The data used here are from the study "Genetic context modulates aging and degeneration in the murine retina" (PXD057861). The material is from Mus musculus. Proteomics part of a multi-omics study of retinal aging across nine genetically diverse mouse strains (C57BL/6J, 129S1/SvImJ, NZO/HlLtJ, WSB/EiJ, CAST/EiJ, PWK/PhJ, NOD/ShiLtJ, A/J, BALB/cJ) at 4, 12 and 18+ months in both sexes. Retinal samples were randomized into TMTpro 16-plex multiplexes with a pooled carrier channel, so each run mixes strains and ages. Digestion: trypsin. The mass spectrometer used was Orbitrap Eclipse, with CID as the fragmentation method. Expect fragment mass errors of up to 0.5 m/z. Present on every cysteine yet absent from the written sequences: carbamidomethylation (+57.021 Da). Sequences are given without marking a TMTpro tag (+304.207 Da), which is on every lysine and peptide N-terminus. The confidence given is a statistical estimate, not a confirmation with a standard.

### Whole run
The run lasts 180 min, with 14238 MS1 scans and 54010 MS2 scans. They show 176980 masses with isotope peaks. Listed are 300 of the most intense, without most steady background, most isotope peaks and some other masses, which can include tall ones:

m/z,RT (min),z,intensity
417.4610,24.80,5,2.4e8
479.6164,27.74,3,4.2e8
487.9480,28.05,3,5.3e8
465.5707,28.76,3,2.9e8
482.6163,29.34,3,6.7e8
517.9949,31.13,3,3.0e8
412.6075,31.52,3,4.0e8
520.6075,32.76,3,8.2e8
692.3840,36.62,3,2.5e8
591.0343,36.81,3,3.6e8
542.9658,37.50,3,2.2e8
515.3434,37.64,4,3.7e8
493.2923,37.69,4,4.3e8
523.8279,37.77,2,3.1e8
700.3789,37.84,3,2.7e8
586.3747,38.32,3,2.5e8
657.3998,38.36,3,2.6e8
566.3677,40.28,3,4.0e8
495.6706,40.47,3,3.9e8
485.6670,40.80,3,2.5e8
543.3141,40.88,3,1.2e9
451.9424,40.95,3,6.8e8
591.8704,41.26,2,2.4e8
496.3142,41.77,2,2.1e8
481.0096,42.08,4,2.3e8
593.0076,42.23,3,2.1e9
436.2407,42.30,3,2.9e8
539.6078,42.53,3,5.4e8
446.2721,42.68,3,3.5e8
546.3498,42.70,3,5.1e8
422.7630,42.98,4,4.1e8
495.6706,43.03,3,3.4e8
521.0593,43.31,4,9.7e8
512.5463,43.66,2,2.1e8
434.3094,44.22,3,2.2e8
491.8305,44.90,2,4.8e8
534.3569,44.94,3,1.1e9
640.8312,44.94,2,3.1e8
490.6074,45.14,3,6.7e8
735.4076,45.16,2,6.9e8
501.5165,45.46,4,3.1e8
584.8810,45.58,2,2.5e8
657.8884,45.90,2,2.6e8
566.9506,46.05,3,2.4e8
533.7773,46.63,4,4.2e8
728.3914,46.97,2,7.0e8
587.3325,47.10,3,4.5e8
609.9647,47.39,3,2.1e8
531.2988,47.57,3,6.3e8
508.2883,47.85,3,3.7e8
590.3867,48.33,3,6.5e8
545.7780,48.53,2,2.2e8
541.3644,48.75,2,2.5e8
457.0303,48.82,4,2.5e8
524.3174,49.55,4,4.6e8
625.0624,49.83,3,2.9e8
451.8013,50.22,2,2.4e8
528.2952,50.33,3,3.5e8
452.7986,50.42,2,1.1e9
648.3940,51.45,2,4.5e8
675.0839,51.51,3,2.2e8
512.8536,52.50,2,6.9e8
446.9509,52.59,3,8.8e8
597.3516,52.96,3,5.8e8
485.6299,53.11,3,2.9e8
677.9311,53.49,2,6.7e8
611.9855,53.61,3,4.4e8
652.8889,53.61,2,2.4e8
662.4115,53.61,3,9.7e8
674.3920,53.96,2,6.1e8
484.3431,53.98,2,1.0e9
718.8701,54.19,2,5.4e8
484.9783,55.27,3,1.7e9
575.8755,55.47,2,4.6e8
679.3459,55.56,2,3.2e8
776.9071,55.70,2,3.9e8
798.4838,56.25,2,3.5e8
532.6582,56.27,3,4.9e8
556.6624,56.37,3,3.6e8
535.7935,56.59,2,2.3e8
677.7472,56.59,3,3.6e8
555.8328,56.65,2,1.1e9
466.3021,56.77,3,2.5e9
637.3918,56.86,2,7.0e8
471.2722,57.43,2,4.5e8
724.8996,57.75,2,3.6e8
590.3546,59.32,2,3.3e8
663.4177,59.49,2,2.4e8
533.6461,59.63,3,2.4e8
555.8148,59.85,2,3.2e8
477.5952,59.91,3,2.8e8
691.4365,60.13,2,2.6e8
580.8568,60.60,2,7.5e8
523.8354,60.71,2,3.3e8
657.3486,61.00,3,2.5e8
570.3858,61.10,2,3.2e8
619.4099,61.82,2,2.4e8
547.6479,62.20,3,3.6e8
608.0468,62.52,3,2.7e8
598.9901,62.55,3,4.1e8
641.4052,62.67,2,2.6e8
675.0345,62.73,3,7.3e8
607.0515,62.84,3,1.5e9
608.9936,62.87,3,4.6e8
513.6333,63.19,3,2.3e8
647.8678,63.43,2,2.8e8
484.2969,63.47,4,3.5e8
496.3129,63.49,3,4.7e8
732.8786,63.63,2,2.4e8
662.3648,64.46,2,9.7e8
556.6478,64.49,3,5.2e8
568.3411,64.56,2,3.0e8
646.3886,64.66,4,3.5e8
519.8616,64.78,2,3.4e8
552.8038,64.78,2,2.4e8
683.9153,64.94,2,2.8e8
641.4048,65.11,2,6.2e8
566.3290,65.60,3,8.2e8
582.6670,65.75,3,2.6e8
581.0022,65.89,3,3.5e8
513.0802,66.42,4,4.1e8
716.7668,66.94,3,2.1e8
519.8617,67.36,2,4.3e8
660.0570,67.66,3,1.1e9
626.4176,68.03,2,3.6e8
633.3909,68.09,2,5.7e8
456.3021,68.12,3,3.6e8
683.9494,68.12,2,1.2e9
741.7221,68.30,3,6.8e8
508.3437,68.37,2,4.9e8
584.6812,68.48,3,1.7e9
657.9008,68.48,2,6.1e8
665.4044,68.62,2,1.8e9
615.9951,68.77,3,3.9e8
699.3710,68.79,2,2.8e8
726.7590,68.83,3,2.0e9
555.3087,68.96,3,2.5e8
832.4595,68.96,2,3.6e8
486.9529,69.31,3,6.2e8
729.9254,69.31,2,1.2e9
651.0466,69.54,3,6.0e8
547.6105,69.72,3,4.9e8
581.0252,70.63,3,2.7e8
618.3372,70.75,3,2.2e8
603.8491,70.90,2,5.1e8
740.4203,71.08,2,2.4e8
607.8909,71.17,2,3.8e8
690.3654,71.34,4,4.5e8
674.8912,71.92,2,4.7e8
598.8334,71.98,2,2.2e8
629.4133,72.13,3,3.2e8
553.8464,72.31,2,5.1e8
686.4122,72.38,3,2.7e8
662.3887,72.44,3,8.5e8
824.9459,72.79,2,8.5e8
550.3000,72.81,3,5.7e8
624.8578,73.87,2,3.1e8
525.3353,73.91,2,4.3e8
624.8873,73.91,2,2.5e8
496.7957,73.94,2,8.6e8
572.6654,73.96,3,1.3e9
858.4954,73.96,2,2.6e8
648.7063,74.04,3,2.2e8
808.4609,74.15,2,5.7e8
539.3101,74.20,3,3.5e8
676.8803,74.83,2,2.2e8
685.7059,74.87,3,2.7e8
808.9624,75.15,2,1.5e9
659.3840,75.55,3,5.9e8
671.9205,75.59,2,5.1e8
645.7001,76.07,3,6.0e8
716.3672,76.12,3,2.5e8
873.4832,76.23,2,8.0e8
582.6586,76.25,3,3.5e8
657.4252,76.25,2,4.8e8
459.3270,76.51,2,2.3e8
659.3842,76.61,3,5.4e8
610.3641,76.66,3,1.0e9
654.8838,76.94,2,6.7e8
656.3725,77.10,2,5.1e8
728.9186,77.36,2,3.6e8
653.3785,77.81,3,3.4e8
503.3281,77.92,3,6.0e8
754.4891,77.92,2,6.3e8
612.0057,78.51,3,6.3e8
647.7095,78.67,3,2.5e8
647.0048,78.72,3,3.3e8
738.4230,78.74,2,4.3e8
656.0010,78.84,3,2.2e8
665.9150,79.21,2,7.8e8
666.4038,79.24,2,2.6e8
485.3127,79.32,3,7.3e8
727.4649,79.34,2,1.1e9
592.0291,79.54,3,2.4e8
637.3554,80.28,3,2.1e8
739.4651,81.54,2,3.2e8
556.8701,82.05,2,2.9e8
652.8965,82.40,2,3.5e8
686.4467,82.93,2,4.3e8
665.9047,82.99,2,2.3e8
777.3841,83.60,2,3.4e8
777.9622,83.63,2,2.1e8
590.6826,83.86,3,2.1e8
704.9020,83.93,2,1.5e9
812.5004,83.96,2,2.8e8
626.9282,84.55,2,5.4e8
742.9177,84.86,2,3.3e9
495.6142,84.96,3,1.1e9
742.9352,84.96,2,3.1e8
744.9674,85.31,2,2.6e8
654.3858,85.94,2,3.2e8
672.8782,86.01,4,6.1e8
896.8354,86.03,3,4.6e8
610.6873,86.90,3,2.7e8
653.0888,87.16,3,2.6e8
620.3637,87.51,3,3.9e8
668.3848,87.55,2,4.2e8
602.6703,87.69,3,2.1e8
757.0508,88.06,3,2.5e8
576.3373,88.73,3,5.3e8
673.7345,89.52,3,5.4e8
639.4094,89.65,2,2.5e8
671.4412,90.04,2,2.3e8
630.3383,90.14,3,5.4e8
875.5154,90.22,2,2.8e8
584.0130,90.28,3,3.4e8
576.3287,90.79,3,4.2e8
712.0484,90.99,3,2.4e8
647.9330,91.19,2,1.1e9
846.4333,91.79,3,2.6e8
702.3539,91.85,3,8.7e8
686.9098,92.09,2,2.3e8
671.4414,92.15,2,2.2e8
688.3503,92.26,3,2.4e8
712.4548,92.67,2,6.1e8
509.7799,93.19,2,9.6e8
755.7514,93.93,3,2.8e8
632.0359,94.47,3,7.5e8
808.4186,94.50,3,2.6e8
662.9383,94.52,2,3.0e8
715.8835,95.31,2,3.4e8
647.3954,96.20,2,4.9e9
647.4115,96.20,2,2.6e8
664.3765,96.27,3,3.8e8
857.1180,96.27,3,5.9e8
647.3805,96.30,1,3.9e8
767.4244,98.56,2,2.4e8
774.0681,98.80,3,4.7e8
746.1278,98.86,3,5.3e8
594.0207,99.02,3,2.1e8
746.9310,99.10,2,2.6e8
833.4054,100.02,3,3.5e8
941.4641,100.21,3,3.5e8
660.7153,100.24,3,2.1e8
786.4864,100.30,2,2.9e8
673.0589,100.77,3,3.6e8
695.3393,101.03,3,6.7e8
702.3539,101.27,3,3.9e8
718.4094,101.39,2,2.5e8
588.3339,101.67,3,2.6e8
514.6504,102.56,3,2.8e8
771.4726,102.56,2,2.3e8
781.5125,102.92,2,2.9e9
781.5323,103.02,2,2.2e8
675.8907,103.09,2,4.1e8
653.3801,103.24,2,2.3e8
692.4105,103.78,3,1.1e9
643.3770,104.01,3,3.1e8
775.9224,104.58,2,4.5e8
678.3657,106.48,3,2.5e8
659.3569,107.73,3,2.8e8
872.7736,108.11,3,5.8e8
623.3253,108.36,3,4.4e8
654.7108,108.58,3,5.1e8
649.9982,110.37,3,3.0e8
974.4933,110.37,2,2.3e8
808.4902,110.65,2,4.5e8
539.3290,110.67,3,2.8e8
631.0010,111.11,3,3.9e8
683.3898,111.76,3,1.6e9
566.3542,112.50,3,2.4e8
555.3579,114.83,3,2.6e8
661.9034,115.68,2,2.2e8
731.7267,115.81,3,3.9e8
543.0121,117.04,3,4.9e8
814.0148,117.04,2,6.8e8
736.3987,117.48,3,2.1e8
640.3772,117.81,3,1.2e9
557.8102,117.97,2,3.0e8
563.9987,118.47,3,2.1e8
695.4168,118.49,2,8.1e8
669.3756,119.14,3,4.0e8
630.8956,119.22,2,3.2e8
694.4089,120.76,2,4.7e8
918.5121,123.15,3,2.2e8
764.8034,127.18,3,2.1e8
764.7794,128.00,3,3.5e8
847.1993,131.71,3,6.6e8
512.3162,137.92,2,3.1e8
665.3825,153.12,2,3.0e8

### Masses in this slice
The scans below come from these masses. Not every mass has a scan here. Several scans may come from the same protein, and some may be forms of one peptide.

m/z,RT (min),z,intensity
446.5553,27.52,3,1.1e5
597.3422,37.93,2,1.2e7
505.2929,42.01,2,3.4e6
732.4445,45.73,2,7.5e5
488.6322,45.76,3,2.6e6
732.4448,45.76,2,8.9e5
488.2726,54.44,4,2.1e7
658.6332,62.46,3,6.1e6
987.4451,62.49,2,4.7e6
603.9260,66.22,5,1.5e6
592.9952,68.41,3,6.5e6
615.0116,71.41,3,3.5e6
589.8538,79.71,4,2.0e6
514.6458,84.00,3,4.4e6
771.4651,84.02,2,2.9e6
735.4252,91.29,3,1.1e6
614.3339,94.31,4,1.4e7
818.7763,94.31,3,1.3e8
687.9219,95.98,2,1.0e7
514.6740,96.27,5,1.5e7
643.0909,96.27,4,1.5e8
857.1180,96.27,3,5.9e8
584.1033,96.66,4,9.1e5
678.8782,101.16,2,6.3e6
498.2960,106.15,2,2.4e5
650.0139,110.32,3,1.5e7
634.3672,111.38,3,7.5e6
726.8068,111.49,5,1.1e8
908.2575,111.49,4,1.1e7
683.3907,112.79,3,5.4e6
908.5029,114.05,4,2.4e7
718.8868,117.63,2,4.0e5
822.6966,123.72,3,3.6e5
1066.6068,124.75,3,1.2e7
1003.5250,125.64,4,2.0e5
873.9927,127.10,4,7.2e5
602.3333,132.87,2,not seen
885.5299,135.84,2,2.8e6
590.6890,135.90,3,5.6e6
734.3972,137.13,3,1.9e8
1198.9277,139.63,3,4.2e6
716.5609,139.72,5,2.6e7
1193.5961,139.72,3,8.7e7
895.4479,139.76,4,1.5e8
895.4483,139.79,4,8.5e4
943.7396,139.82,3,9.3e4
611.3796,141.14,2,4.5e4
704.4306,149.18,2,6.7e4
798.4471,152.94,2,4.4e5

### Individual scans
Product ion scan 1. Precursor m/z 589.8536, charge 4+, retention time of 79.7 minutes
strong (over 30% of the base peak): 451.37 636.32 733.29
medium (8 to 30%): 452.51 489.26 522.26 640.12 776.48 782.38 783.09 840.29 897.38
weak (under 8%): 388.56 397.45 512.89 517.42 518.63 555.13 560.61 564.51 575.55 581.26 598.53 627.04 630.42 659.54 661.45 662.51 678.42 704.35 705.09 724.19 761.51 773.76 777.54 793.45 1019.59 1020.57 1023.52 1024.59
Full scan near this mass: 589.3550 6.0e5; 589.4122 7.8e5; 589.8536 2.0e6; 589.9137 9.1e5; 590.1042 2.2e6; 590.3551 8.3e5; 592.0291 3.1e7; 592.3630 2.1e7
Fragment ions: y1 451.37, y1 isotope 452.51, y2 564.51, b6++ 640.12, y3 678.42, b8++ 733.29, y4-NH3 776.48, y4-NH3 isotope 777.54, b9++ 782.38, y4 793.45, b10++ 840.29, b11++ 897.38, b4-NH3 1019.59, b4-NH3 isotope 1020.57
Shortlist:
#1 KELGLEEGVDNLK, probability 0.99
From: DnaJ homolog subfamily C member 9 (Dnajc9, Q91WN1)

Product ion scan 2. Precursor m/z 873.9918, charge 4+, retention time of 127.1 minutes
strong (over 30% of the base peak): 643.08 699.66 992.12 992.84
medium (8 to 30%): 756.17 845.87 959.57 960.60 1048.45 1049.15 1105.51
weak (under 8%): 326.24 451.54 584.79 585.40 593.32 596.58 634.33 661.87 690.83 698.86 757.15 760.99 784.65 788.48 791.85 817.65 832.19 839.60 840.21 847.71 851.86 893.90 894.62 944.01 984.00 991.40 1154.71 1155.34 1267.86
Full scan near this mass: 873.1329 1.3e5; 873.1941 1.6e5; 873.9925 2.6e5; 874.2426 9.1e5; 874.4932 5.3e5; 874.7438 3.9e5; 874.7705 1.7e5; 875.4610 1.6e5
Fragment ions: y15+++ 596.58, b10++ 643.08, y17+++ 661.87, y18+++ or b11++ 699.66, b12++ 756.17, b5 788.48, y14++ or y22+++ 845.87, b7 959.57, b7 isotope 960.60, y17++ 992.12, y18++ 1048.45, y19++ 1105.51, y20++ 1154.71
Shortlist:
#1 IADLAGNPEVILPVPAFNVINGGSHAGNK, probability 0.90
From: Alpha-enolase (Eno1, P17182)

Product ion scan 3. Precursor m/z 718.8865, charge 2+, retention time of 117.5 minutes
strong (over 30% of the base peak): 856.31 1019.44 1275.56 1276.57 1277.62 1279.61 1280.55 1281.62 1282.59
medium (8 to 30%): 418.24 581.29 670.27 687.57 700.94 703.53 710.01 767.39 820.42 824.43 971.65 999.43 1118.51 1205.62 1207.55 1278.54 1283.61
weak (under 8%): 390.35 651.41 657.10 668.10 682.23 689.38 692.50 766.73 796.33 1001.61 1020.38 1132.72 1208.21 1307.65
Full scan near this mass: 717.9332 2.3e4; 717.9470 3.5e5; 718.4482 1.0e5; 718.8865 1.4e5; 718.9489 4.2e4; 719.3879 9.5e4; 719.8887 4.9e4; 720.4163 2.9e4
Fragment ions: a1 390.35, b1 418.24, b2 581.29, y6 670.27, precursor-H2O++ 710.01, b3 767.39, a4 796.33, b4 824.43, y7 856.31, b5 971.65, y8 1019.44, y8 isotope 1020.38, b6 1118.51, b7 1205.62
Shortlist:
#1 LYWGFFSGR, probability 0.99
From: Beta-1,3-galactosyltransferase 6 (B3galt6, Q91Z92)

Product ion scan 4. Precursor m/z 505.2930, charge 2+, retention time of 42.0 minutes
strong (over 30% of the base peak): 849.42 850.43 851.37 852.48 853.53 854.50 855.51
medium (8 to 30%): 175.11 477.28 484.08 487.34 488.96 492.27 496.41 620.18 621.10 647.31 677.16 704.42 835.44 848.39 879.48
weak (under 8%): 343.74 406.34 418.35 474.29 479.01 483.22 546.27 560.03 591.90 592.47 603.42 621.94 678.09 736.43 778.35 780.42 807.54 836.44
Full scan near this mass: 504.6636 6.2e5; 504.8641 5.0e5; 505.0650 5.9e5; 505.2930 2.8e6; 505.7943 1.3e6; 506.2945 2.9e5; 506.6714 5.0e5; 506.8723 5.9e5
Fragment ions: y1 175.11, b1 418.35, b2 488.96, precursor-H2O++ 496.41, b3 546.27, b4 677.16, b5 778.35, b6 835.44, b6 isotope 836.44
Shortlist:
#1 LAGMTGR, probability 0.90
From: Mitochondrial inner membrane m-AAA protease component paraplegin (Spg7, Q3ULF4)

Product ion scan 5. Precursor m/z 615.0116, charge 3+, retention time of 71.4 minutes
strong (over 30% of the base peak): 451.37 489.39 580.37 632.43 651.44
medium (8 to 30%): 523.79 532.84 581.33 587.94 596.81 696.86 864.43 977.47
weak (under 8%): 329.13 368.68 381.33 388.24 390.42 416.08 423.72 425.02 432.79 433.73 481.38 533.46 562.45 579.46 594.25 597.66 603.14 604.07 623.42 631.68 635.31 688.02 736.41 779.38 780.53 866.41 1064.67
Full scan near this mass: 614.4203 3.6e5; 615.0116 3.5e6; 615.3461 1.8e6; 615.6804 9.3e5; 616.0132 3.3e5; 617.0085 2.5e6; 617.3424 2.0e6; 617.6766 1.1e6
Fragment ions: b5-H2O++ 423.72, b5++ 432.79, y1 451.37, b6++ 489.39, b7-H2O++ 523.79, b7++ 532.84, y2 580.37, y2 isotope 581.33, b8-H2O++ 587.94, b8++ 596.81, b9-H2O++ 623.42, b9++ 632.43, b3 635.31, y3 651.44, b10-H2O++ 688.02, b10++ 696.86, b4 736.41, y4 779.38, y4 isotope 780.53, b5 864.43, y5 866.41, b6 977.47, b7 1064.67
Shortlist:
#1 GSWTQLSQAEK, probability 0.99
From: Cytochrome c oxidase subunit 4 isoform 2, mitochondrial (Cox4i2, Q91W29)

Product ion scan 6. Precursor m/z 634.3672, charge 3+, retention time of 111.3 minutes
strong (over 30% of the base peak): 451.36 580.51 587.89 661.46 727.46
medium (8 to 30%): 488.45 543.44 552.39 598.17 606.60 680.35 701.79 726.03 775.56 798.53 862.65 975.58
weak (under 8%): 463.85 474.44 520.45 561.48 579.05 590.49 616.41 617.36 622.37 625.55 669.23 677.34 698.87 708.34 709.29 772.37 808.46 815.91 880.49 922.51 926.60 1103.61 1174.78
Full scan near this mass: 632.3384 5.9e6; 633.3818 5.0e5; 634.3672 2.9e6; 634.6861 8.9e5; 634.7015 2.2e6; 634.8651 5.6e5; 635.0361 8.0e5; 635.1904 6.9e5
Fragment ions: y1 451.36, y5++ 463.85, b6++ 488.45, y6++ 520.45, b7-H2O++ 543.44, b7++ 552.39, b8-H2O++ 579.05, y2 580.51, b8++ 587.89, a3 590.49, b9++ 661.46, y9++ 698.87, b10++ 726.03, y3 727.46, y4 798.53, b5 862.65, y5 926.60, b6 975.58, b7 1103.61, b8 1174.78
Shortlist:
#1 ISLEDIQAFEK, probability 0.99
From: DnaJ homolog subfamily C member 9 (Dnajc9, Q91WN1)

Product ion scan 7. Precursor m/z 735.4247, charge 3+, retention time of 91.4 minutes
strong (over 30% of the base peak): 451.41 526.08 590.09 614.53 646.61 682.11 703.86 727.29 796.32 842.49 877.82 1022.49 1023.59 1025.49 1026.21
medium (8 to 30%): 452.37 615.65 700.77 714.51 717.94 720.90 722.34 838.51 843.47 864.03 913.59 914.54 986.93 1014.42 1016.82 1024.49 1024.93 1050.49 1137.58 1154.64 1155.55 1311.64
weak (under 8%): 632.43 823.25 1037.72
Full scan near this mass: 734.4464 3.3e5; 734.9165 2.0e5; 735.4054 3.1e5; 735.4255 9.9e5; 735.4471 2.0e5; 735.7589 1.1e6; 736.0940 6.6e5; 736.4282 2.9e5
Fragment ions: y1 451.41, y1 isotope 452.37, b6++ 526.08, b7++ 590.09, y2 614.53, y2 isotope 615.65, b8++ 646.61, b9++ 682.11, y3 727.29, b11++ 796.32, b4 838.51, y4 842.49, y4 isotope 843.47, b12++ 877.82, y5 913.59, y5 isotope 914.54, b6 1050.49, y7-NH3 1137.58, y7 1154.64, y7 isotope 1155.55
Shortlist:
#1 RYITPDQLADLYK, probability 0.99
From: Alpha-enolase (Eno1, P17182)

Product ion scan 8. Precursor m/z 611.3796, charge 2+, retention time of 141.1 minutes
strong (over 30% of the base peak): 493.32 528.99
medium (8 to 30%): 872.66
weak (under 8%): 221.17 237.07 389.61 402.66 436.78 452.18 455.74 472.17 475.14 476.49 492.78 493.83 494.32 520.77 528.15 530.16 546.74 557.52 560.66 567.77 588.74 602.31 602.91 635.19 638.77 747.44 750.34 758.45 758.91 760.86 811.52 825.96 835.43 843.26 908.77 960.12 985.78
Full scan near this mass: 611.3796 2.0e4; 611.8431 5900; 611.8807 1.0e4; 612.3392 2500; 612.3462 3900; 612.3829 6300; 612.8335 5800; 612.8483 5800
Fragment ions: y2 237.07, y8 747.44, b5 758.45, b7 872.66, b8 985.78
Shortlist:
#1 VALGLGGLAF, probability 0.75
From: Beta-1,3-galactosyltransferase 6 (B3galt6, Q91Z92), if the peptide is right

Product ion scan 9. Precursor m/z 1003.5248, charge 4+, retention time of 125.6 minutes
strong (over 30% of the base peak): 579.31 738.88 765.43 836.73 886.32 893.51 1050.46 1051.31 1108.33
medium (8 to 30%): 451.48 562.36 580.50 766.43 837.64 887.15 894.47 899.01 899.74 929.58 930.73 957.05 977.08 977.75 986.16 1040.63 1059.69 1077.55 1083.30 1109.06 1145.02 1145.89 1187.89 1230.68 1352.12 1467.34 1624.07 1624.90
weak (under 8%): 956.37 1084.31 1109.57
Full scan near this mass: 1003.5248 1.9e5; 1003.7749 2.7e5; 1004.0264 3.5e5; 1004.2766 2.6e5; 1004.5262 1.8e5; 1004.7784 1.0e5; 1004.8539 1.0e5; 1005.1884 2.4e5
Fragment ions: y1 451.48, y2-NH3 562.36, y2 579.31, y2 isotope 580.50, b7++ 738.88, y3 765.43, y3 isotope 766.43, b9++ or y4 836.73, b10++ 886.32, y5 893.51, y5 isotope 894.47, y12++ 899.01, b11++ 929.58, y13++ 956.37, b12++ 986.16, b13++ 1050.46, y15++ 1077.55, b14++ 1108.33, b18++ 1352.12, b23++ 1624.07
Shortlist:
#1 KSFVQNYPVVSIEDPFDQDDWGAWQK, probability 0.90
From: Alpha-enolase (Eno1, P17182)

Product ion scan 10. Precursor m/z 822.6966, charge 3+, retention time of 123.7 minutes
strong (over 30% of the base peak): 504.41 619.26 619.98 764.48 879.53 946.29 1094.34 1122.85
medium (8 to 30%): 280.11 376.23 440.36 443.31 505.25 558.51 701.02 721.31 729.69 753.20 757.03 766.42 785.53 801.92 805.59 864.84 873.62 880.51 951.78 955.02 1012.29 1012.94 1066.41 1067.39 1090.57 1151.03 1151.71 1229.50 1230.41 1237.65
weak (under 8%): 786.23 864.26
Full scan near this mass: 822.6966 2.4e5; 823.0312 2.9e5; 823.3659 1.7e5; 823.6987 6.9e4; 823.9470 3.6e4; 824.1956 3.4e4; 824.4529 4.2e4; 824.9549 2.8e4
Fragment ions: y3 280.11, b1 376.23, b5++ 440.36, y4 443.31, b2 504.41, b2 isotope 505.25, b8++ 619.26, b9++ 701.02, y6 721.31, b4 764.48, b12-H2O++ 864.26, b12++ 873.62, b5 879.53, b5 isotope 880.51, b13-H2O++ 946.29, b13++ 955.02, b14++ 1012.94, y9 1066.41, b7 1090.57, b15++ 1094.34, b16++ 1122.85, b17++ 1151.03, y10 1229.50, y10 isotope 1230.41, b8 1237.65
Shortlist:
#1 AQPYDPNFYDETYDYGGF, probability 0.99
From: Heterogeneous nuclear ribonucleoprotein K (Hnrnpk, P61979)

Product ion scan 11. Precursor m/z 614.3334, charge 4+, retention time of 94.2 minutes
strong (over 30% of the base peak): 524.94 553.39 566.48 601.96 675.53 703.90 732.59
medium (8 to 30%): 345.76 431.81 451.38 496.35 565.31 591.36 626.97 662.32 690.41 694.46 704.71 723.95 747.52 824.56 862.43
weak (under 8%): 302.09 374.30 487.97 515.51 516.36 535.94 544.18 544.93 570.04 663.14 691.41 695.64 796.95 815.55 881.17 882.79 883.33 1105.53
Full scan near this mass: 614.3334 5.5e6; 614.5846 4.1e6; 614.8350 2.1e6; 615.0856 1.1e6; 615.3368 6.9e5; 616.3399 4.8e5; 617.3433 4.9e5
Fragment ions: b4++ 345.76, b6++ 431.81, y1 451.38, b7++ 496.35, b8++ 524.94, b9++ 553.39, y2 565.31, y7++ 566.48, b3 591.36, y8++ 601.96, b10++ 626.97, b11++ 662.32, y9++ 675.53, b4 690.41, b4 isotope 691.41, y3 694.46, y3 isotope 695.64, y10++ 703.90, y11++ 732.59, b5 747.52, y12++ 796.95, b14-H2O++ 815.55, b14++ 824.56, b6 862.43, b15++ 881.17, b9 1105.53
Shortlist:
#1 ATNVGDEGGFAPNILENK, probability 0.99
From: Alpha-enolase (Eno1, P17182)

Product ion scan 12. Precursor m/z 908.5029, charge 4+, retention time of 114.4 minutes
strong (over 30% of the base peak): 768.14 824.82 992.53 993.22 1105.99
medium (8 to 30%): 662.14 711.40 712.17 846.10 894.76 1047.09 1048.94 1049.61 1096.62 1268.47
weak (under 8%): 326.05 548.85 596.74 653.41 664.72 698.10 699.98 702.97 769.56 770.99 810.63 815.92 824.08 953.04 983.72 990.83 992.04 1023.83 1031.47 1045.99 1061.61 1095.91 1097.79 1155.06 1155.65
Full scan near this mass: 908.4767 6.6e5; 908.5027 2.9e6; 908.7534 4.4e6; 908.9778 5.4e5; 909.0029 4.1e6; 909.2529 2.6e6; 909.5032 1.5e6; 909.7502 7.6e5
Against scan 2, the neutral mass is about 138.04 Da heavier. Recurring here: scan 2's y17++, y18++, y19++ and y20++. Shifted by that mass, divided by the ion's charge: that scan's b12++ to 824.82 (b13++ here).
Fragment ions: b8++ 548.85, b10++ or y17+++ 662.14, y18+++ 699.98, b11++ 711.40, b12++ 768.14, y13++ 810.63, b13++ 824.82, y14++ or y22+++ 846.10, y15++ 894.76, y17-H2O++ 983.72, y17++ 992.53, y8 1031.47, y18++ 1048.94, b8 1096.62, b8 isotope 1097.79, y19++ 1105.99, y20++ 1155.06, y22++ 1268.47
Shortlist:
#1 HIADLAGNPEVILPVPAFNVIN[Deamidated]GGSHAGNK, probability 0.70
#2 HIADLAGNPEVILPVPAFN[Deamidated]VINGGSHAGNK, probability 0.15
From: Alpha-enolase (Eno1, P17182)

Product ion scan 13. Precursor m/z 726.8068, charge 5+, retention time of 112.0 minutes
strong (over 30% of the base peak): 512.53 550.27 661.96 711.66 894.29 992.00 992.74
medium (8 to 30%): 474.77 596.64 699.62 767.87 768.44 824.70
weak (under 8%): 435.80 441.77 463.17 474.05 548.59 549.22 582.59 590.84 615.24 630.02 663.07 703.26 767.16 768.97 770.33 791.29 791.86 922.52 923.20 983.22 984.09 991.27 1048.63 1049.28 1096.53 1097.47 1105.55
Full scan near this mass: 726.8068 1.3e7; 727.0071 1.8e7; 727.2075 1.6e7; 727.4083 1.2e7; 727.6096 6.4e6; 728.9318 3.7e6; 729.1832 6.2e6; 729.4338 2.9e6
Relative to scan 2, the neutral mass is about 137.06 Da heavier. Shared peaks include that scan's y15+++, y17++ and y18++. Shifted by that mass, divided by the ion's charge: scan 2's b7 to 1096.53 (b8 here), b10++ to 711.66 (b11++ here), b12++ to 824.70 (b13++ here).
Fragment ions: y15+++ 596.64, y10++ 630.02, b10++ or y17+++ 661.96, y18+++ 699.62, b11++ 711.66, b12++ 767.87, b13++ 824.70, y15++ 894.29, b15++ 922.52, y17-H2O++ 983.22, y17++ 992.00, y18++ 1048.63, b8 1096.53, b8 isotope 1097.47
Shortlist:
#1 HIADLAGNPEVILPVPAFNVINGGSHAGNK, probability 0.90
From: Alpha-enolase (Eno1, P17182)

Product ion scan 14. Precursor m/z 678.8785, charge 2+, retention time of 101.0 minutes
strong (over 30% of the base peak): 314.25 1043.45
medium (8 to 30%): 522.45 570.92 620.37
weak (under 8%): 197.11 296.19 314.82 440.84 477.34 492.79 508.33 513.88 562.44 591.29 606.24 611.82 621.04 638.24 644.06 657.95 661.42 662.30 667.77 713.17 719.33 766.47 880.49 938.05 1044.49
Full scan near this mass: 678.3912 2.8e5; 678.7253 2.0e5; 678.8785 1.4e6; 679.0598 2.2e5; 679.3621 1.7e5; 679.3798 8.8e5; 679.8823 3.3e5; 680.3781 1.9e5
Fragment ions: y3-H2O 296.19, y3 314.25, y4 477.34, y5 591.29, b3-H2O 620.37, b3 638.24, b4 766.47, b5 880.49, b6 1043.45, b6 isotope 1044.49
Shortlist:
#1 SFVQNYPVV, probability 0.99
From: Alpha-enolase (Eno1, P17182)

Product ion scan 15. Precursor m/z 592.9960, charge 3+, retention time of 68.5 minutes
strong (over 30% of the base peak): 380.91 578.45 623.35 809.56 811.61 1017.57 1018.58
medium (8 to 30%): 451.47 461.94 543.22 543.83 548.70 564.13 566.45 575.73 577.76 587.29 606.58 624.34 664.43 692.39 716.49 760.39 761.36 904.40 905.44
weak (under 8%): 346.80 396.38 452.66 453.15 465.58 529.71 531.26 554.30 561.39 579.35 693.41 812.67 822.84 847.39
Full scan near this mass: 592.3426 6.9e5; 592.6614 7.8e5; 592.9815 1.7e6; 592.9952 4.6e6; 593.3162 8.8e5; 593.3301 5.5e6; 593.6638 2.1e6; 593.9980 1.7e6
Fragment ions: y4++ 380.91, y1 451.47, y1 isotope 452.66, y2 566.45, b8++ 577.76, precursor-H2O+++ 587.29, b9++ or y9-H2O++ 606.58, y3 623.35, y3 isotope 624.34, b4 716.49, y4 760.39, y4 isotope 761.36, b5 847.39, b6 904.40, b6 isotope 905.44, b7 1017.57
Shortlist:
#1 GWPAMGIHGDK, probability 0.99
From: Probable ATP-dependent RNA helicase DDX5 (Ddx5, Q61656)

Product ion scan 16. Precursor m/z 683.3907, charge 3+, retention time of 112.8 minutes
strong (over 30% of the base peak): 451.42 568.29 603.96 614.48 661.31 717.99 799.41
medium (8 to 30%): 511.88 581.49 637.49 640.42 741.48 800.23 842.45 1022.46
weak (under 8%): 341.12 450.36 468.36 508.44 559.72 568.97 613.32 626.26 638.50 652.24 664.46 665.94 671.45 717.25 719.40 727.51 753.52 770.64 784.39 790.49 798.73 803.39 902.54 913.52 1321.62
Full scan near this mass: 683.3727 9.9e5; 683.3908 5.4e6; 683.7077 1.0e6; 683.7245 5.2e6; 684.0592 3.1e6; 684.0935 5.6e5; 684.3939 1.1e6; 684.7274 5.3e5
Relative to scan 7, the neutral mass is about 156.10 Da lighter. Shared peaks include that scan's y1, y2, y3, y4 and y5. Shifted by that mass, divided by the ion's charge: scan 7's b7++ to 511.88 (b6++ here), b8++ to 568.29 (b7++ here), b9++ to 603.96 (b8++ here), b11++ to 717.99 (b10++ here), b12++ to 799.41 (b11++ here).
Fragment ions: y1 451.42, b1 468.36, b6++ 511.88, b7++ 568.29, b2 581.49, b8++ 603.96, y2 614.48, b9++ 661.31, b3-H2O 664.46, b10++ 717.99, y3 727.51, b11++ 799.41, y4 842.45, y5 913.52, b6 1022.46, b9 1321.62
Shortlist:
#1 YITPDQLADLYK, probability 0.99
From: Alpha-enolase (Eno1, P17182)

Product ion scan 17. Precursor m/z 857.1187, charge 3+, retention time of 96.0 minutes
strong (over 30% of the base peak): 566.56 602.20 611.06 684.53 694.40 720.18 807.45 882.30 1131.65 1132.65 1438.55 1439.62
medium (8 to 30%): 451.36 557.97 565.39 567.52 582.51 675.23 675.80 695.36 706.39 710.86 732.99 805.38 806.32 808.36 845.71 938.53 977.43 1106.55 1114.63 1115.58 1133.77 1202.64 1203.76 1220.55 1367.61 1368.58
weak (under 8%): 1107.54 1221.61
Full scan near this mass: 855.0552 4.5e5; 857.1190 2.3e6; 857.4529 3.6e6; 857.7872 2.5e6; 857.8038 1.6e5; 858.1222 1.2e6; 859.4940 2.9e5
Against scan 11, the neutral mass is about 115.03 Da heavier. Recurring here: that scan's y1, y2, y3 and y7++. Moved by the same mass, divided by the ion's charge: that scan's b3 to 706.39 (b4 here), b4 to 805.38 (b5 here), b6 to 977.43 (b7 here), b8++ to 582.51 (b9++ here), b9 to 1220.55 (b10 here).
Fragment ions: y1 451.36, y2 565.39, y7++ 566.56, b9++ 582.51, b10++ 611.06, y9++ or b11-H2O++ 675.23, b11++ 684.53, y3 694.40, y3 isotope 695.36, b4 706.39, b12-H2O++ 710.86, b12++ 720.18, b5 805.38, b5 isotope 806.32, y4 807.45, y4 isotope 808.36, b15++ 882.30, b16++ 938.53, b7 977.43, b8 1106.55, b8 isotope 1107.54, y7-NH3 1114.63, y7-NH3 isotope 1115.58, y7 1131.65, y7 isotope 1132.65, y8 1202.64, y8 isotope 1203.76, b10 1220.55, b10 isotope 1221.61, b11 1367.61, b11 isotope 1368.58, b12 1438.55, b12 isotope 1439.62
Shortlist:
#1 DATNVGDEGGFAPNILENK, probability 0.99
From: Alpha-enolase (Eno1, P17182)

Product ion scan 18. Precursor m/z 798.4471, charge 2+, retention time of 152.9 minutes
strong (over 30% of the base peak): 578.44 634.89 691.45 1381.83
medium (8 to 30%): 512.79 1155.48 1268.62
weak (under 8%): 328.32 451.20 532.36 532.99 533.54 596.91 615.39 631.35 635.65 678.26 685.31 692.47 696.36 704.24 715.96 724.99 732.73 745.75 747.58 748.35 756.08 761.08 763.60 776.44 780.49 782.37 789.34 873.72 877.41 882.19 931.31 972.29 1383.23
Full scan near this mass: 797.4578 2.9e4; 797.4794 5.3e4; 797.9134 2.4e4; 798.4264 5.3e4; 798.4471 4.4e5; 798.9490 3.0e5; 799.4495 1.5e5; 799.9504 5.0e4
Fragment ions: y3 328.32, b5 877.41, b7 1155.48, b8 1268.62, b9 1381.83
Shortlist:
#1 LAMQEFMILPV, probability 0.99
From: Alpha-enolase (Eno1, P17182) (or a close relative)

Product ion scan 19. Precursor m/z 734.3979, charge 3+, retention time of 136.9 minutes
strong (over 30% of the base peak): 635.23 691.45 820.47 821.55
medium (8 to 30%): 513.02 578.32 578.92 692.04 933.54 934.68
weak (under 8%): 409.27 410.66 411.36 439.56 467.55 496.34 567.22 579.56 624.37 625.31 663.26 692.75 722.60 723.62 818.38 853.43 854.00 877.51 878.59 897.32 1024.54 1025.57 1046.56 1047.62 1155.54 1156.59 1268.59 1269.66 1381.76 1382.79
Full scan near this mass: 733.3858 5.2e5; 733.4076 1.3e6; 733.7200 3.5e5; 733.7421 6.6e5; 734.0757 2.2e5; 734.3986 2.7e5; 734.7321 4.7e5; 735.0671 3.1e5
Relative to scan 18, the neutral mass is about 605.29 Da heavier. Shared peaks include scan 18's b5, b7 and b9. Moved by the same mass: scan 18's y3 to 933.54 (y9 here).
Fragment ions: y3 409.27, y8++ 410.66, y9++ 467.55, y4 496.34, b6++ 513.02, y5 567.22, b7++ 578.32, y6 624.37, y6 isotope 625.31, b8++ 635.23, b9++ 691.45, y8 820.47, y8 isotope 821.55, b13++ 853.43, b5 877.51, b5 isotope 878.59, y9 933.54, y9 isotope 934.68, b6 1024.54, b6 isotope 1025.57, y10 1046.56, b7 1155.54, b7 isotope 1156.59, b9 1381.76, b9 isotope 1382.79
Shortlist:
#1 LAMQEFMILPVGASSFR, probability 0.99
From: Alpha-enolase (Eno1, P17182)

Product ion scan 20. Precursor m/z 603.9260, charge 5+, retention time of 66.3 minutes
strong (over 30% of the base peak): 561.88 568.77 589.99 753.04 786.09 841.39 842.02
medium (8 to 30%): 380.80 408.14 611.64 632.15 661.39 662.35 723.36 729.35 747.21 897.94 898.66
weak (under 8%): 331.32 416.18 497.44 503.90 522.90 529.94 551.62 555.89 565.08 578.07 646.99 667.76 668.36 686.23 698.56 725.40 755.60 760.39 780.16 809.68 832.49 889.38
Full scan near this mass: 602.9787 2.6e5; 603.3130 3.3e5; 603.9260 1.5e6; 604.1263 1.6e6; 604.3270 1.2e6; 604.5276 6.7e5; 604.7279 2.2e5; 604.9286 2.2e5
Fragment ions: b5++ 380.80, y5++ 497.44, y6++ 561.88, y7++ 611.64, b4 661.39, b4 isotope 662.35, b11++ 698.56, y9++ 725.40, y16+++ 729.35, y17+++ 753.04, b12++ 755.60, b5 760.39, y18+++ 786.09, b14++ 841.39, b15++ 897.94
Shortlist:
#1 DLGAVAQVHAENGDIVEEEQKR, probability 0.99
From: Dihydropyrimidinase-related protein 4 (Dpysl4, O35098)

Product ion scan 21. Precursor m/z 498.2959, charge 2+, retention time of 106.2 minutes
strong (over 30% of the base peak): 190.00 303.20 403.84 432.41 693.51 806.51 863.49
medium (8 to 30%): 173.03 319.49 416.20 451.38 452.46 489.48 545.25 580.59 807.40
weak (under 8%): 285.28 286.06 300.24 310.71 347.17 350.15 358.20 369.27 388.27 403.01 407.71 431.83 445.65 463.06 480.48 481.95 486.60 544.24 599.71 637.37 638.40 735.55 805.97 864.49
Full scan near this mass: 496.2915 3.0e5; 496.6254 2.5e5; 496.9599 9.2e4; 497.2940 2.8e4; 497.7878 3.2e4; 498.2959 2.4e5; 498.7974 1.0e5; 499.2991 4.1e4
Fragment ions: y2-NH3 173.03, y2 190.00, y3-H2O 285.28, y3-NH3 286.06, y3 303.20, y4 416.20, precursor-H2O++ 489.48, y6 544.24, b3 580.59, b4 693.51, b5 806.51, b5 isotope 807.40, b6 863.49, b6 isotope 864.49
Shortlist:
#1 FGAILGN, probability 0.99
From: Synaptic vesicle glycoprotein 2B (Sv2b, Q8BG39)

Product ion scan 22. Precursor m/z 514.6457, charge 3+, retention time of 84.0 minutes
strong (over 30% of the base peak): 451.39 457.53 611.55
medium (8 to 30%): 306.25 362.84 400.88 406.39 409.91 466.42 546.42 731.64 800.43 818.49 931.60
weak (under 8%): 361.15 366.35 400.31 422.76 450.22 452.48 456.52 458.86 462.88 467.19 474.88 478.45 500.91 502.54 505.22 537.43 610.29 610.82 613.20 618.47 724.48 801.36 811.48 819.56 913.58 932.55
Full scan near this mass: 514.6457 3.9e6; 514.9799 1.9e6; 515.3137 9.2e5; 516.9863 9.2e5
Fragment ions: y2++ 306.25, y3++ 362.84, b4++ 366.35, b5-H2O++ 400.88, y4++ 406.39, b5++ 409.91, y1 451.39, y1 isotope 452.48, b6-H2O++ 457.53, y5++ 462.88, b6++ 466.42, b7++ 546.42, y2 611.55, b3 618.47, y3 724.48, b4 731.64, y4 811.48, b5 818.49, b5 isotope 819.56, b6 931.60, b6 isotope 932.55
Shortlist:
#1 AEIISLCK, probability 0.99
From: Serrate RNA effector molecule homolog (Srrt, Q99MR6)

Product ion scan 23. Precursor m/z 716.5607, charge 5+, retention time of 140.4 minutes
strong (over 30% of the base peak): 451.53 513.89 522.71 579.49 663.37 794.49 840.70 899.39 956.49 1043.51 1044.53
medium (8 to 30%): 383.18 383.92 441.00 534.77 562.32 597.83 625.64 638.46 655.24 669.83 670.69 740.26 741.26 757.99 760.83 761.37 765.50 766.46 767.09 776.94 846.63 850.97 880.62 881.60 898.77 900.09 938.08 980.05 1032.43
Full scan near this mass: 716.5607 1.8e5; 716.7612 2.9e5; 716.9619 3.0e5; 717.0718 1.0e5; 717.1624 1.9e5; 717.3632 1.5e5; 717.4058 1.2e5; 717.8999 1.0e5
Relative to scan 9, the neutral mass is about 432.30 Da lighter. Shared peaks include that scan's y1, y2, y3, y12++ and y13++.
Fragment ions: y1 451.53, y2 579.49, y7++ 597.83, b3 638.46, y3 765.50, b4 766.46, y10++ 776.94, b5 880.62, y12++ 899.39, y13++ 956.49, b6 1043.51, b6 isotope 1044.53
Shortlist:
#1 SFVQNYPVVSIEDPFDQDDWGAWQK, probability 0.99
From: Alpha-enolase (Eno1, P17182)

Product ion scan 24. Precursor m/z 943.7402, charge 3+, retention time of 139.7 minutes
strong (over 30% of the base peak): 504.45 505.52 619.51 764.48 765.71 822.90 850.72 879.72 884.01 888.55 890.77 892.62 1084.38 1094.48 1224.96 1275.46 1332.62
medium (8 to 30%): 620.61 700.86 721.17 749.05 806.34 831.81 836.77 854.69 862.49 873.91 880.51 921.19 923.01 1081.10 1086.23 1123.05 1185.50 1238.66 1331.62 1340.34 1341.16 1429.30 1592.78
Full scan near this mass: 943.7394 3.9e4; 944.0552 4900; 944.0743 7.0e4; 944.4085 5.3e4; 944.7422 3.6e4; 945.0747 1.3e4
Against scan 10, the neutral mass is about 363.13 Da heavier. The peaks in common include scan 10's b2, b4, b5, b8++ and b9++. Shifted by that mass, divided by the ion's charge: scan 10's b15++ to 1275.46 (b19++ here), y4 to 806.34 (y7 here), y6 to 1084.38 (y9 here), y10 to 1592.78 (y13 here).
Fragment ions: b2 504.45, b8++ 619.51, b9++ 700.86, b4 764.48, y7 806.34, b11++ 822.90, b5-NH3 862.49, b5 879.72, y8 921.19, y9 1084.38, y10 1185.50, b18++ 1224.96, b19++ 1275.46, b20-H2O++ 1331.62, y13 1592.78
Shortlist:
#1 AQPYDPNFYDETYDYGGFTMM, probability 0.90
From: Heterogeneous nuclear ribonucleoprotein K (Hnrnpk, P61979)

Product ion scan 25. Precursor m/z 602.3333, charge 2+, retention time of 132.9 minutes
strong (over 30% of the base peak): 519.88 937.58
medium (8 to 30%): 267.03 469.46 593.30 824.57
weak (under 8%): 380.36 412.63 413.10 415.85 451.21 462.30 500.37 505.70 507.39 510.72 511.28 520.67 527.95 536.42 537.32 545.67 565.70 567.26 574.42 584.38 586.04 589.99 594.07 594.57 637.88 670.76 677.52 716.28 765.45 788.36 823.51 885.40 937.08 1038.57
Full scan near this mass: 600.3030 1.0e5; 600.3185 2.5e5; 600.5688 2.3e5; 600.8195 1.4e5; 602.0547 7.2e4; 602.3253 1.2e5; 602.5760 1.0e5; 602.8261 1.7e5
Fragment ions: no assignments
Shortlist: no reliable match

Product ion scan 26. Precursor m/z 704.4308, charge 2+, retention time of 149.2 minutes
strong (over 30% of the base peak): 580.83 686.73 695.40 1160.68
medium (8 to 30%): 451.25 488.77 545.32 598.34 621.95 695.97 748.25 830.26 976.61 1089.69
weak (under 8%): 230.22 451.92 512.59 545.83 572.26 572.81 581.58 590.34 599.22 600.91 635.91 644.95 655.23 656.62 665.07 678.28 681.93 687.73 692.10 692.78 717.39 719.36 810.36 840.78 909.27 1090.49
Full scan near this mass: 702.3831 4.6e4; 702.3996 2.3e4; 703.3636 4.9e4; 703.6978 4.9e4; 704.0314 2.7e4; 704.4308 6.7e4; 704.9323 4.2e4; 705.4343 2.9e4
Fragment ions: y2-H2O 230.22, precursor-H2O++ 695.40, b6 976.61, b7 1089.69, b8 1160.68
Shortlist:
#1 ILLANFLAQT, probability 0.65
From: Glucose-6-phosphate isomerase (Gpi, P06745), if the peptide is right

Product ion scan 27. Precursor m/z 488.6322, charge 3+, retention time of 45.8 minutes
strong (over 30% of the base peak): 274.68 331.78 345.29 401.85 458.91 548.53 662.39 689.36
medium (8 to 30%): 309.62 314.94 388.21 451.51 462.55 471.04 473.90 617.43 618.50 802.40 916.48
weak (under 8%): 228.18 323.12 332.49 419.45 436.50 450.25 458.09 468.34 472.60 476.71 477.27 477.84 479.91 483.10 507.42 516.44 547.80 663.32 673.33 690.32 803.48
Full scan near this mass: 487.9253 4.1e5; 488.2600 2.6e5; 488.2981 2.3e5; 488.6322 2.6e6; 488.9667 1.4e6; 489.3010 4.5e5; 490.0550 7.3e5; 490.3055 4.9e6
Fragment ions: y2++ 274.68, b3++ 309.62, y3++ 331.78, b4++ 345.29, y4++ 388.21, b5++ 401.85, y1 451.51, b6++ 458.91, b7++ 507.42, y2 548.53, b3 618.50, y3 662.39, y3 isotope 663.32, b4 689.36, b4 isotope 690.32, b5 802.40, b5 isotope 803.48, b6 916.48
Shortlist:
#1 ANQAINPK, probability 0.99
From: Probable ATP-dependent RNA helicase DDX5 (Ddx5, Q61656) (or a close relative)

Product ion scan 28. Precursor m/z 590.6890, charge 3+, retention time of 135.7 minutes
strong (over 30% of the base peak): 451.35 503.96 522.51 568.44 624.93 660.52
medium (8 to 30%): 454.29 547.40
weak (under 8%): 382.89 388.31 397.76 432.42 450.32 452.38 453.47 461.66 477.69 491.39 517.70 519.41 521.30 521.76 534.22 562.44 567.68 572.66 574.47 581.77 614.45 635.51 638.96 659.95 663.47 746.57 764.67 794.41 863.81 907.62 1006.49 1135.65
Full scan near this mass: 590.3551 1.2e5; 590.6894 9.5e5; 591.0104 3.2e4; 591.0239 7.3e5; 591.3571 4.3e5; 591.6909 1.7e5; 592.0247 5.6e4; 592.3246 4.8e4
Fragment ions: y4++ 382.89, y5++ 432.42, y1 451.35, y1 isotope 452.38, b5++ 454.29, b6++ 503.96, y2 522.51, b7++ 568.44, b8++ 624.93, y3 635.51, b9++ 660.52, b3 663.47, y4 764.67, b4 794.41, b5 907.62, b6 1006.49, b7 1135.65
Shortlist:
#1 VMQMLVELAK, probability 0.99
From: Glucose-6-phosphate isomerase (Gpi, P06745)

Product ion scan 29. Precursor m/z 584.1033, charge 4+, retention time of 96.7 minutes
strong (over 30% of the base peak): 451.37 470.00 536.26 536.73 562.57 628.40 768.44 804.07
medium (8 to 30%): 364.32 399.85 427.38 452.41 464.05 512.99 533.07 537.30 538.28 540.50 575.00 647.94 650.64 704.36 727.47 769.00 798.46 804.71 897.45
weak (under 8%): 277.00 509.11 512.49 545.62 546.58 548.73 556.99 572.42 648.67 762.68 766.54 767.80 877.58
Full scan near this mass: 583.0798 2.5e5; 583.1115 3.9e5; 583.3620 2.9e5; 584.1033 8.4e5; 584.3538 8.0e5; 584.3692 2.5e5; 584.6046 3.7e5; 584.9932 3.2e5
Relative to scan 6, the neutral mass is about 432.30 Da heavier. Shared peaks include that scan's y1, y3, y4 and y5++. Moved by the same mass, divided by the ion's charge: that scan's b6++ to 704.36 (b7++ here), b7++ to 768.44 (b8++ here), b8++ to 804.07 (b9++ here), b9++ to 877.58 (b10++ here).
Fragment ions: y3++ 364.32, y4++ 399.85, y1 451.37, y1 isotope 452.41, y5++ 464.05, b6++ 647.94, b7++ 704.36, y3 727.47, b8++ 768.44, y4 798.46, b9++ 804.07, b10++ 877.58
Shortlist:
#1 KISLEDIQAFEK, probability 0.99
From: DnaJ homolog subfamily C member 9 (Dnajc9, Q91WN1)

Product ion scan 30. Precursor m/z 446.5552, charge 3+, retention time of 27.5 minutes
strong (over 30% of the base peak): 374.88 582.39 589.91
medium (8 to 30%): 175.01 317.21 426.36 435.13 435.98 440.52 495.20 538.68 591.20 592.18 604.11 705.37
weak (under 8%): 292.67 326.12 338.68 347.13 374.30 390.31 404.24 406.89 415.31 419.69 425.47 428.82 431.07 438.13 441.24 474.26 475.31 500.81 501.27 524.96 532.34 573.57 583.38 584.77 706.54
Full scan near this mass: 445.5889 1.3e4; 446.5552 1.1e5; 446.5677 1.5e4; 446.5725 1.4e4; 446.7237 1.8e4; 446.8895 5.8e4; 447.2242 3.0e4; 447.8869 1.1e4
Fragment ions: y1 175.01, b3++ 317.21, b4++ 374.88, y3 404.24, precursor-H2O+++ 440.52, b2-NH3 501.27, b6++ 524.96, b7++ 582.39, y4 589.91, y5 705.37, y5 isotope 706.54
Shortlist:
#1 RGDDWNDR, probability 0.98
From: Serrate RNA effector molecule homolog (Srrt, Q99MR6)

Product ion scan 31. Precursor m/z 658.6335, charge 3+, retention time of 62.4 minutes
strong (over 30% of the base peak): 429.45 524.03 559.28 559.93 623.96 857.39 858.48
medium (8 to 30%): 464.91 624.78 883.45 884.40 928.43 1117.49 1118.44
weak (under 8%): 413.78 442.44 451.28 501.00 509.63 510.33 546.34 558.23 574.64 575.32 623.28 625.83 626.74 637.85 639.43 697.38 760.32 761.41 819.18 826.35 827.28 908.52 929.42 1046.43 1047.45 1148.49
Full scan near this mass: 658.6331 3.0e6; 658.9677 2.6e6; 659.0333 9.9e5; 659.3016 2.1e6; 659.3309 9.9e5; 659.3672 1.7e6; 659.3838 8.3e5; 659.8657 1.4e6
Fragment ions: y7++ 429.45, y8++ 464.91, b6++ 524.03, y9++ 546.34, y4 558.23, b7++ 559.28, y10++ 574.64, b3 697.38, y6 760.32, b4 826.35, b4 isotope 827.28, y7 857.39, y7 isotope 858.48, b5 883.45, b5 isotope 884.40, y8 928.43, y8 isotope 929.42, b6 1046.43, b6 isotope 1047.45, b7 1117.49, b7 isotope 1118.44, y10 1148.49
Shortlist:
#1 DNYEGYAPSDGYYR, probability 0.99
From: Synaptic vesicle glycoprotein 2B (Sv2b, Q8BG39)

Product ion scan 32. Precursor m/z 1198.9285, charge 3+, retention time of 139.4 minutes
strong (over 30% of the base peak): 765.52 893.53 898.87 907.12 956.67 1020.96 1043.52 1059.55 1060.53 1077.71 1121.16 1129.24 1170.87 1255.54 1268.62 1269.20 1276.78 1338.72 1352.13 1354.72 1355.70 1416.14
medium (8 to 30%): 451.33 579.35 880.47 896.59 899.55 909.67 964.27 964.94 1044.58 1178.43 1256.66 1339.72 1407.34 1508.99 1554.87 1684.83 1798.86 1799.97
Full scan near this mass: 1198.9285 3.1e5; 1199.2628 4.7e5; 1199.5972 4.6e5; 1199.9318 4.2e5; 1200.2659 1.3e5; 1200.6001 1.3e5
Relative to scan 23, the neutral mass is about 16.00 Da heavier. Shared peaks include that scan's b5, b6, y1, y2, y3 and y13++.
Fragment ions: y1 451.33, y2 579.35, y3 765.52, b5 880.47, y5 893.53, y12++ 898.87, y13++ 956.67, y14++ 1020.96, b6 1043.52, b6 isotope 1044.58, y15++ 1077.71, y16++ 1121.16, y17++ 1170.87, b8 1255.54, b8 isotope 1256.66, y19++ 1276.78, b20++ 1352.13, b9 1354.72, b9 isotope 1355.70, b22++ 1416.14, b23++ 1508.99, b11 1554.87, b13 1798.86, b13 isotope 1799.97
Shortlist:
#1 SFVQNYP[Oxidation]VVSIEDPFDQDDWGAWQK, probability 0.60
From: Alpha-enolase (Eno1, P17182), if the peptide is right

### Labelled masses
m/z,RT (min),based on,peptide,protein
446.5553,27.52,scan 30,RGDDWNDR,Srrt
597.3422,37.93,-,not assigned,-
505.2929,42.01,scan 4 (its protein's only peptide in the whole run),LAGMTGR,Spg7 (rests on one peptide)
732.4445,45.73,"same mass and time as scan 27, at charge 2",ANQAINPK,Ddx5 (or a close relative)
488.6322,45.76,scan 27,ANQAINPK,Ddx5 (or a close relative)
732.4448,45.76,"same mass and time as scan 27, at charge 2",ANQAINPK,Ddx5 (or a close relative)
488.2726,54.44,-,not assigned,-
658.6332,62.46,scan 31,DNYEGYAPSDGYYR,Sv2b
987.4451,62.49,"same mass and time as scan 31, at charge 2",DNYEGYAPSDGYYR,Sv2b
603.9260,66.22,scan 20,DLGAVAQVHAENGDIVEEEQKR,Dpysl4
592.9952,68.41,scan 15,GWPAMGIHGDK,Ddx5
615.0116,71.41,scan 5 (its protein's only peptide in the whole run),GSWTQLSQAEK,Cox4i2 (rests on one peptide)
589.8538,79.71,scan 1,KELGLEEGVDNLK,Dnajc9
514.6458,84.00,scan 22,AEIISLCK,Srrt
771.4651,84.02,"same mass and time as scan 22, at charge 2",AEIISLCK,Srrt
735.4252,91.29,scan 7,RYITPDQLADLYK,Eno1
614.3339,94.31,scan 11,ATNVGDEGGFAPNILENK,Eno1
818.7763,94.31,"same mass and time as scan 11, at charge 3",ATNVGDEGGFAPNILENK,Eno1
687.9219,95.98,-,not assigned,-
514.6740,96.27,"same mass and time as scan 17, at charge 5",DATNVGDEGGFAPNILENK,Eno1
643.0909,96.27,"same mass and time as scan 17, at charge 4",DATNVGDEGGFAPNILENK,Eno1
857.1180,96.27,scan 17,DATNVGDEGGFAPNILENK,Eno1
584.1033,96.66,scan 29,KISLEDIQAFEK,Dnajc9
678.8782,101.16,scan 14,SFVQNYPVV,Eno1
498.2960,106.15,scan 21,FGAILGN,Sv2b
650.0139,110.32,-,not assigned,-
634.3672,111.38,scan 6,ISLEDIQAFEK,Dnajc9
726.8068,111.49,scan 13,HIADLAGNPEVILPVPAFNVINGGSHAGNK,Eno1
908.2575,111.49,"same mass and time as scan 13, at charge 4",HIADLAGNPEVILPVPAFNVINGGSHAGNK,Eno1
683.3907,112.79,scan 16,YITPDQLADLYK,Eno1
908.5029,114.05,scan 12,HIADLAGNPEVILPVPAFNVIN[Deamidated]GGSHAGNK (site uncertain),Eno1
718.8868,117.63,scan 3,LYWGFFSGR,B3galt6
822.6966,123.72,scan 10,AQPYDPNFYDETYDYGGF,Hnrnpk
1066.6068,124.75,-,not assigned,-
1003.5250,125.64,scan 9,KSFVQNYPVVSIEDPFDQDDWGAWQK,Eno1
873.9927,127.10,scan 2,IADLAGNPEVILPVPAFNVINGGSHAGNK,Eno1
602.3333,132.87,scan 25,not assigned,-
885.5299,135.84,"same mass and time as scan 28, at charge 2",VMQMLVELAK,Gpi
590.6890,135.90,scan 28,VMQMLVELAK,Gpi
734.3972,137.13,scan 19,LAMQEFMILPVGASSFR,Eno1
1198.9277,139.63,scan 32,SFVQNYP[Oxidation]VVSIEDPFDQDDWGAWQK (uncertain),"Eno1, if the peptide is right"
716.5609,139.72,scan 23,SFVQNYPVVSIEDPFDQDDWGAWQK,Eno1
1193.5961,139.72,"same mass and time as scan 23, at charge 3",SFVQNYPVVSIEDPFDQDDWGAWQK,Eno1
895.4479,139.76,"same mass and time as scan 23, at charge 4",SFVQNYPVVSIEDPFDQDDWGAWQK,Eno1
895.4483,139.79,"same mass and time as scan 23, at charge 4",SFVQNYPVVSIEDPFDQDDWGAWQK,Eno1
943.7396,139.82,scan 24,AQPYDPNFYDETYDYGGFTMM,Hnrnpk
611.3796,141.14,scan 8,VALGLGGLAF (uncertain),"B3galt6, if the peptide is right"
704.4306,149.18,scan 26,ILLANFLAQT (uncertain),"Gpi, if the peptide is right"
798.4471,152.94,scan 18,LAMQEFMILPV,Eno1 (or a close relative)

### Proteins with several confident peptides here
- Scans 1, 6 and 29: 3 peptides of DnaJ homolog subfamily C member 9 (Dnajc9, Q91WN1). These scans cover residues 107-118 and 205-217 of its 259 residues.
- Scans 2, 7, 9, 11, 12, 13, 14, 16, 17, 18, 19 and 23: 11 peptides of Alpha-enolase (Eno1, P17182). These scans cover residues 133-179, 203-221 and 269-306 of its 434 residues. 1 of the peptides could also come from a close relative. Scan 32 may belong here too.
- Scans 10 and 24: 2 peptides of Heterogeneous nuclear ribonucleoprotein K (Hnrnpk, P61979). These scans cover residues 222-242 of its 463 residues.
- Scans 15 and 27: 2 peptides of Probable ATP-dependent RNA helicase DDX5 (Ddx5, Q61656). These scans cover residues 365-375 and 463-470 of its 614 residues. 1 of the peptides could also come from a close relative.
- Scans 21 and 31: 2 peptides of Synaptic vesicle glycoprotein 2B (Sv2b, Q8BG39). These scans cover residues 8-21 and 636-642 of its 683 residues.
- Scans 22 and 30: 2 peptides of Serrate RNA effector molecule homolog (Srrt, Q99MR6). These scans cover residues 34-41 and 434-441 of its 875 residues.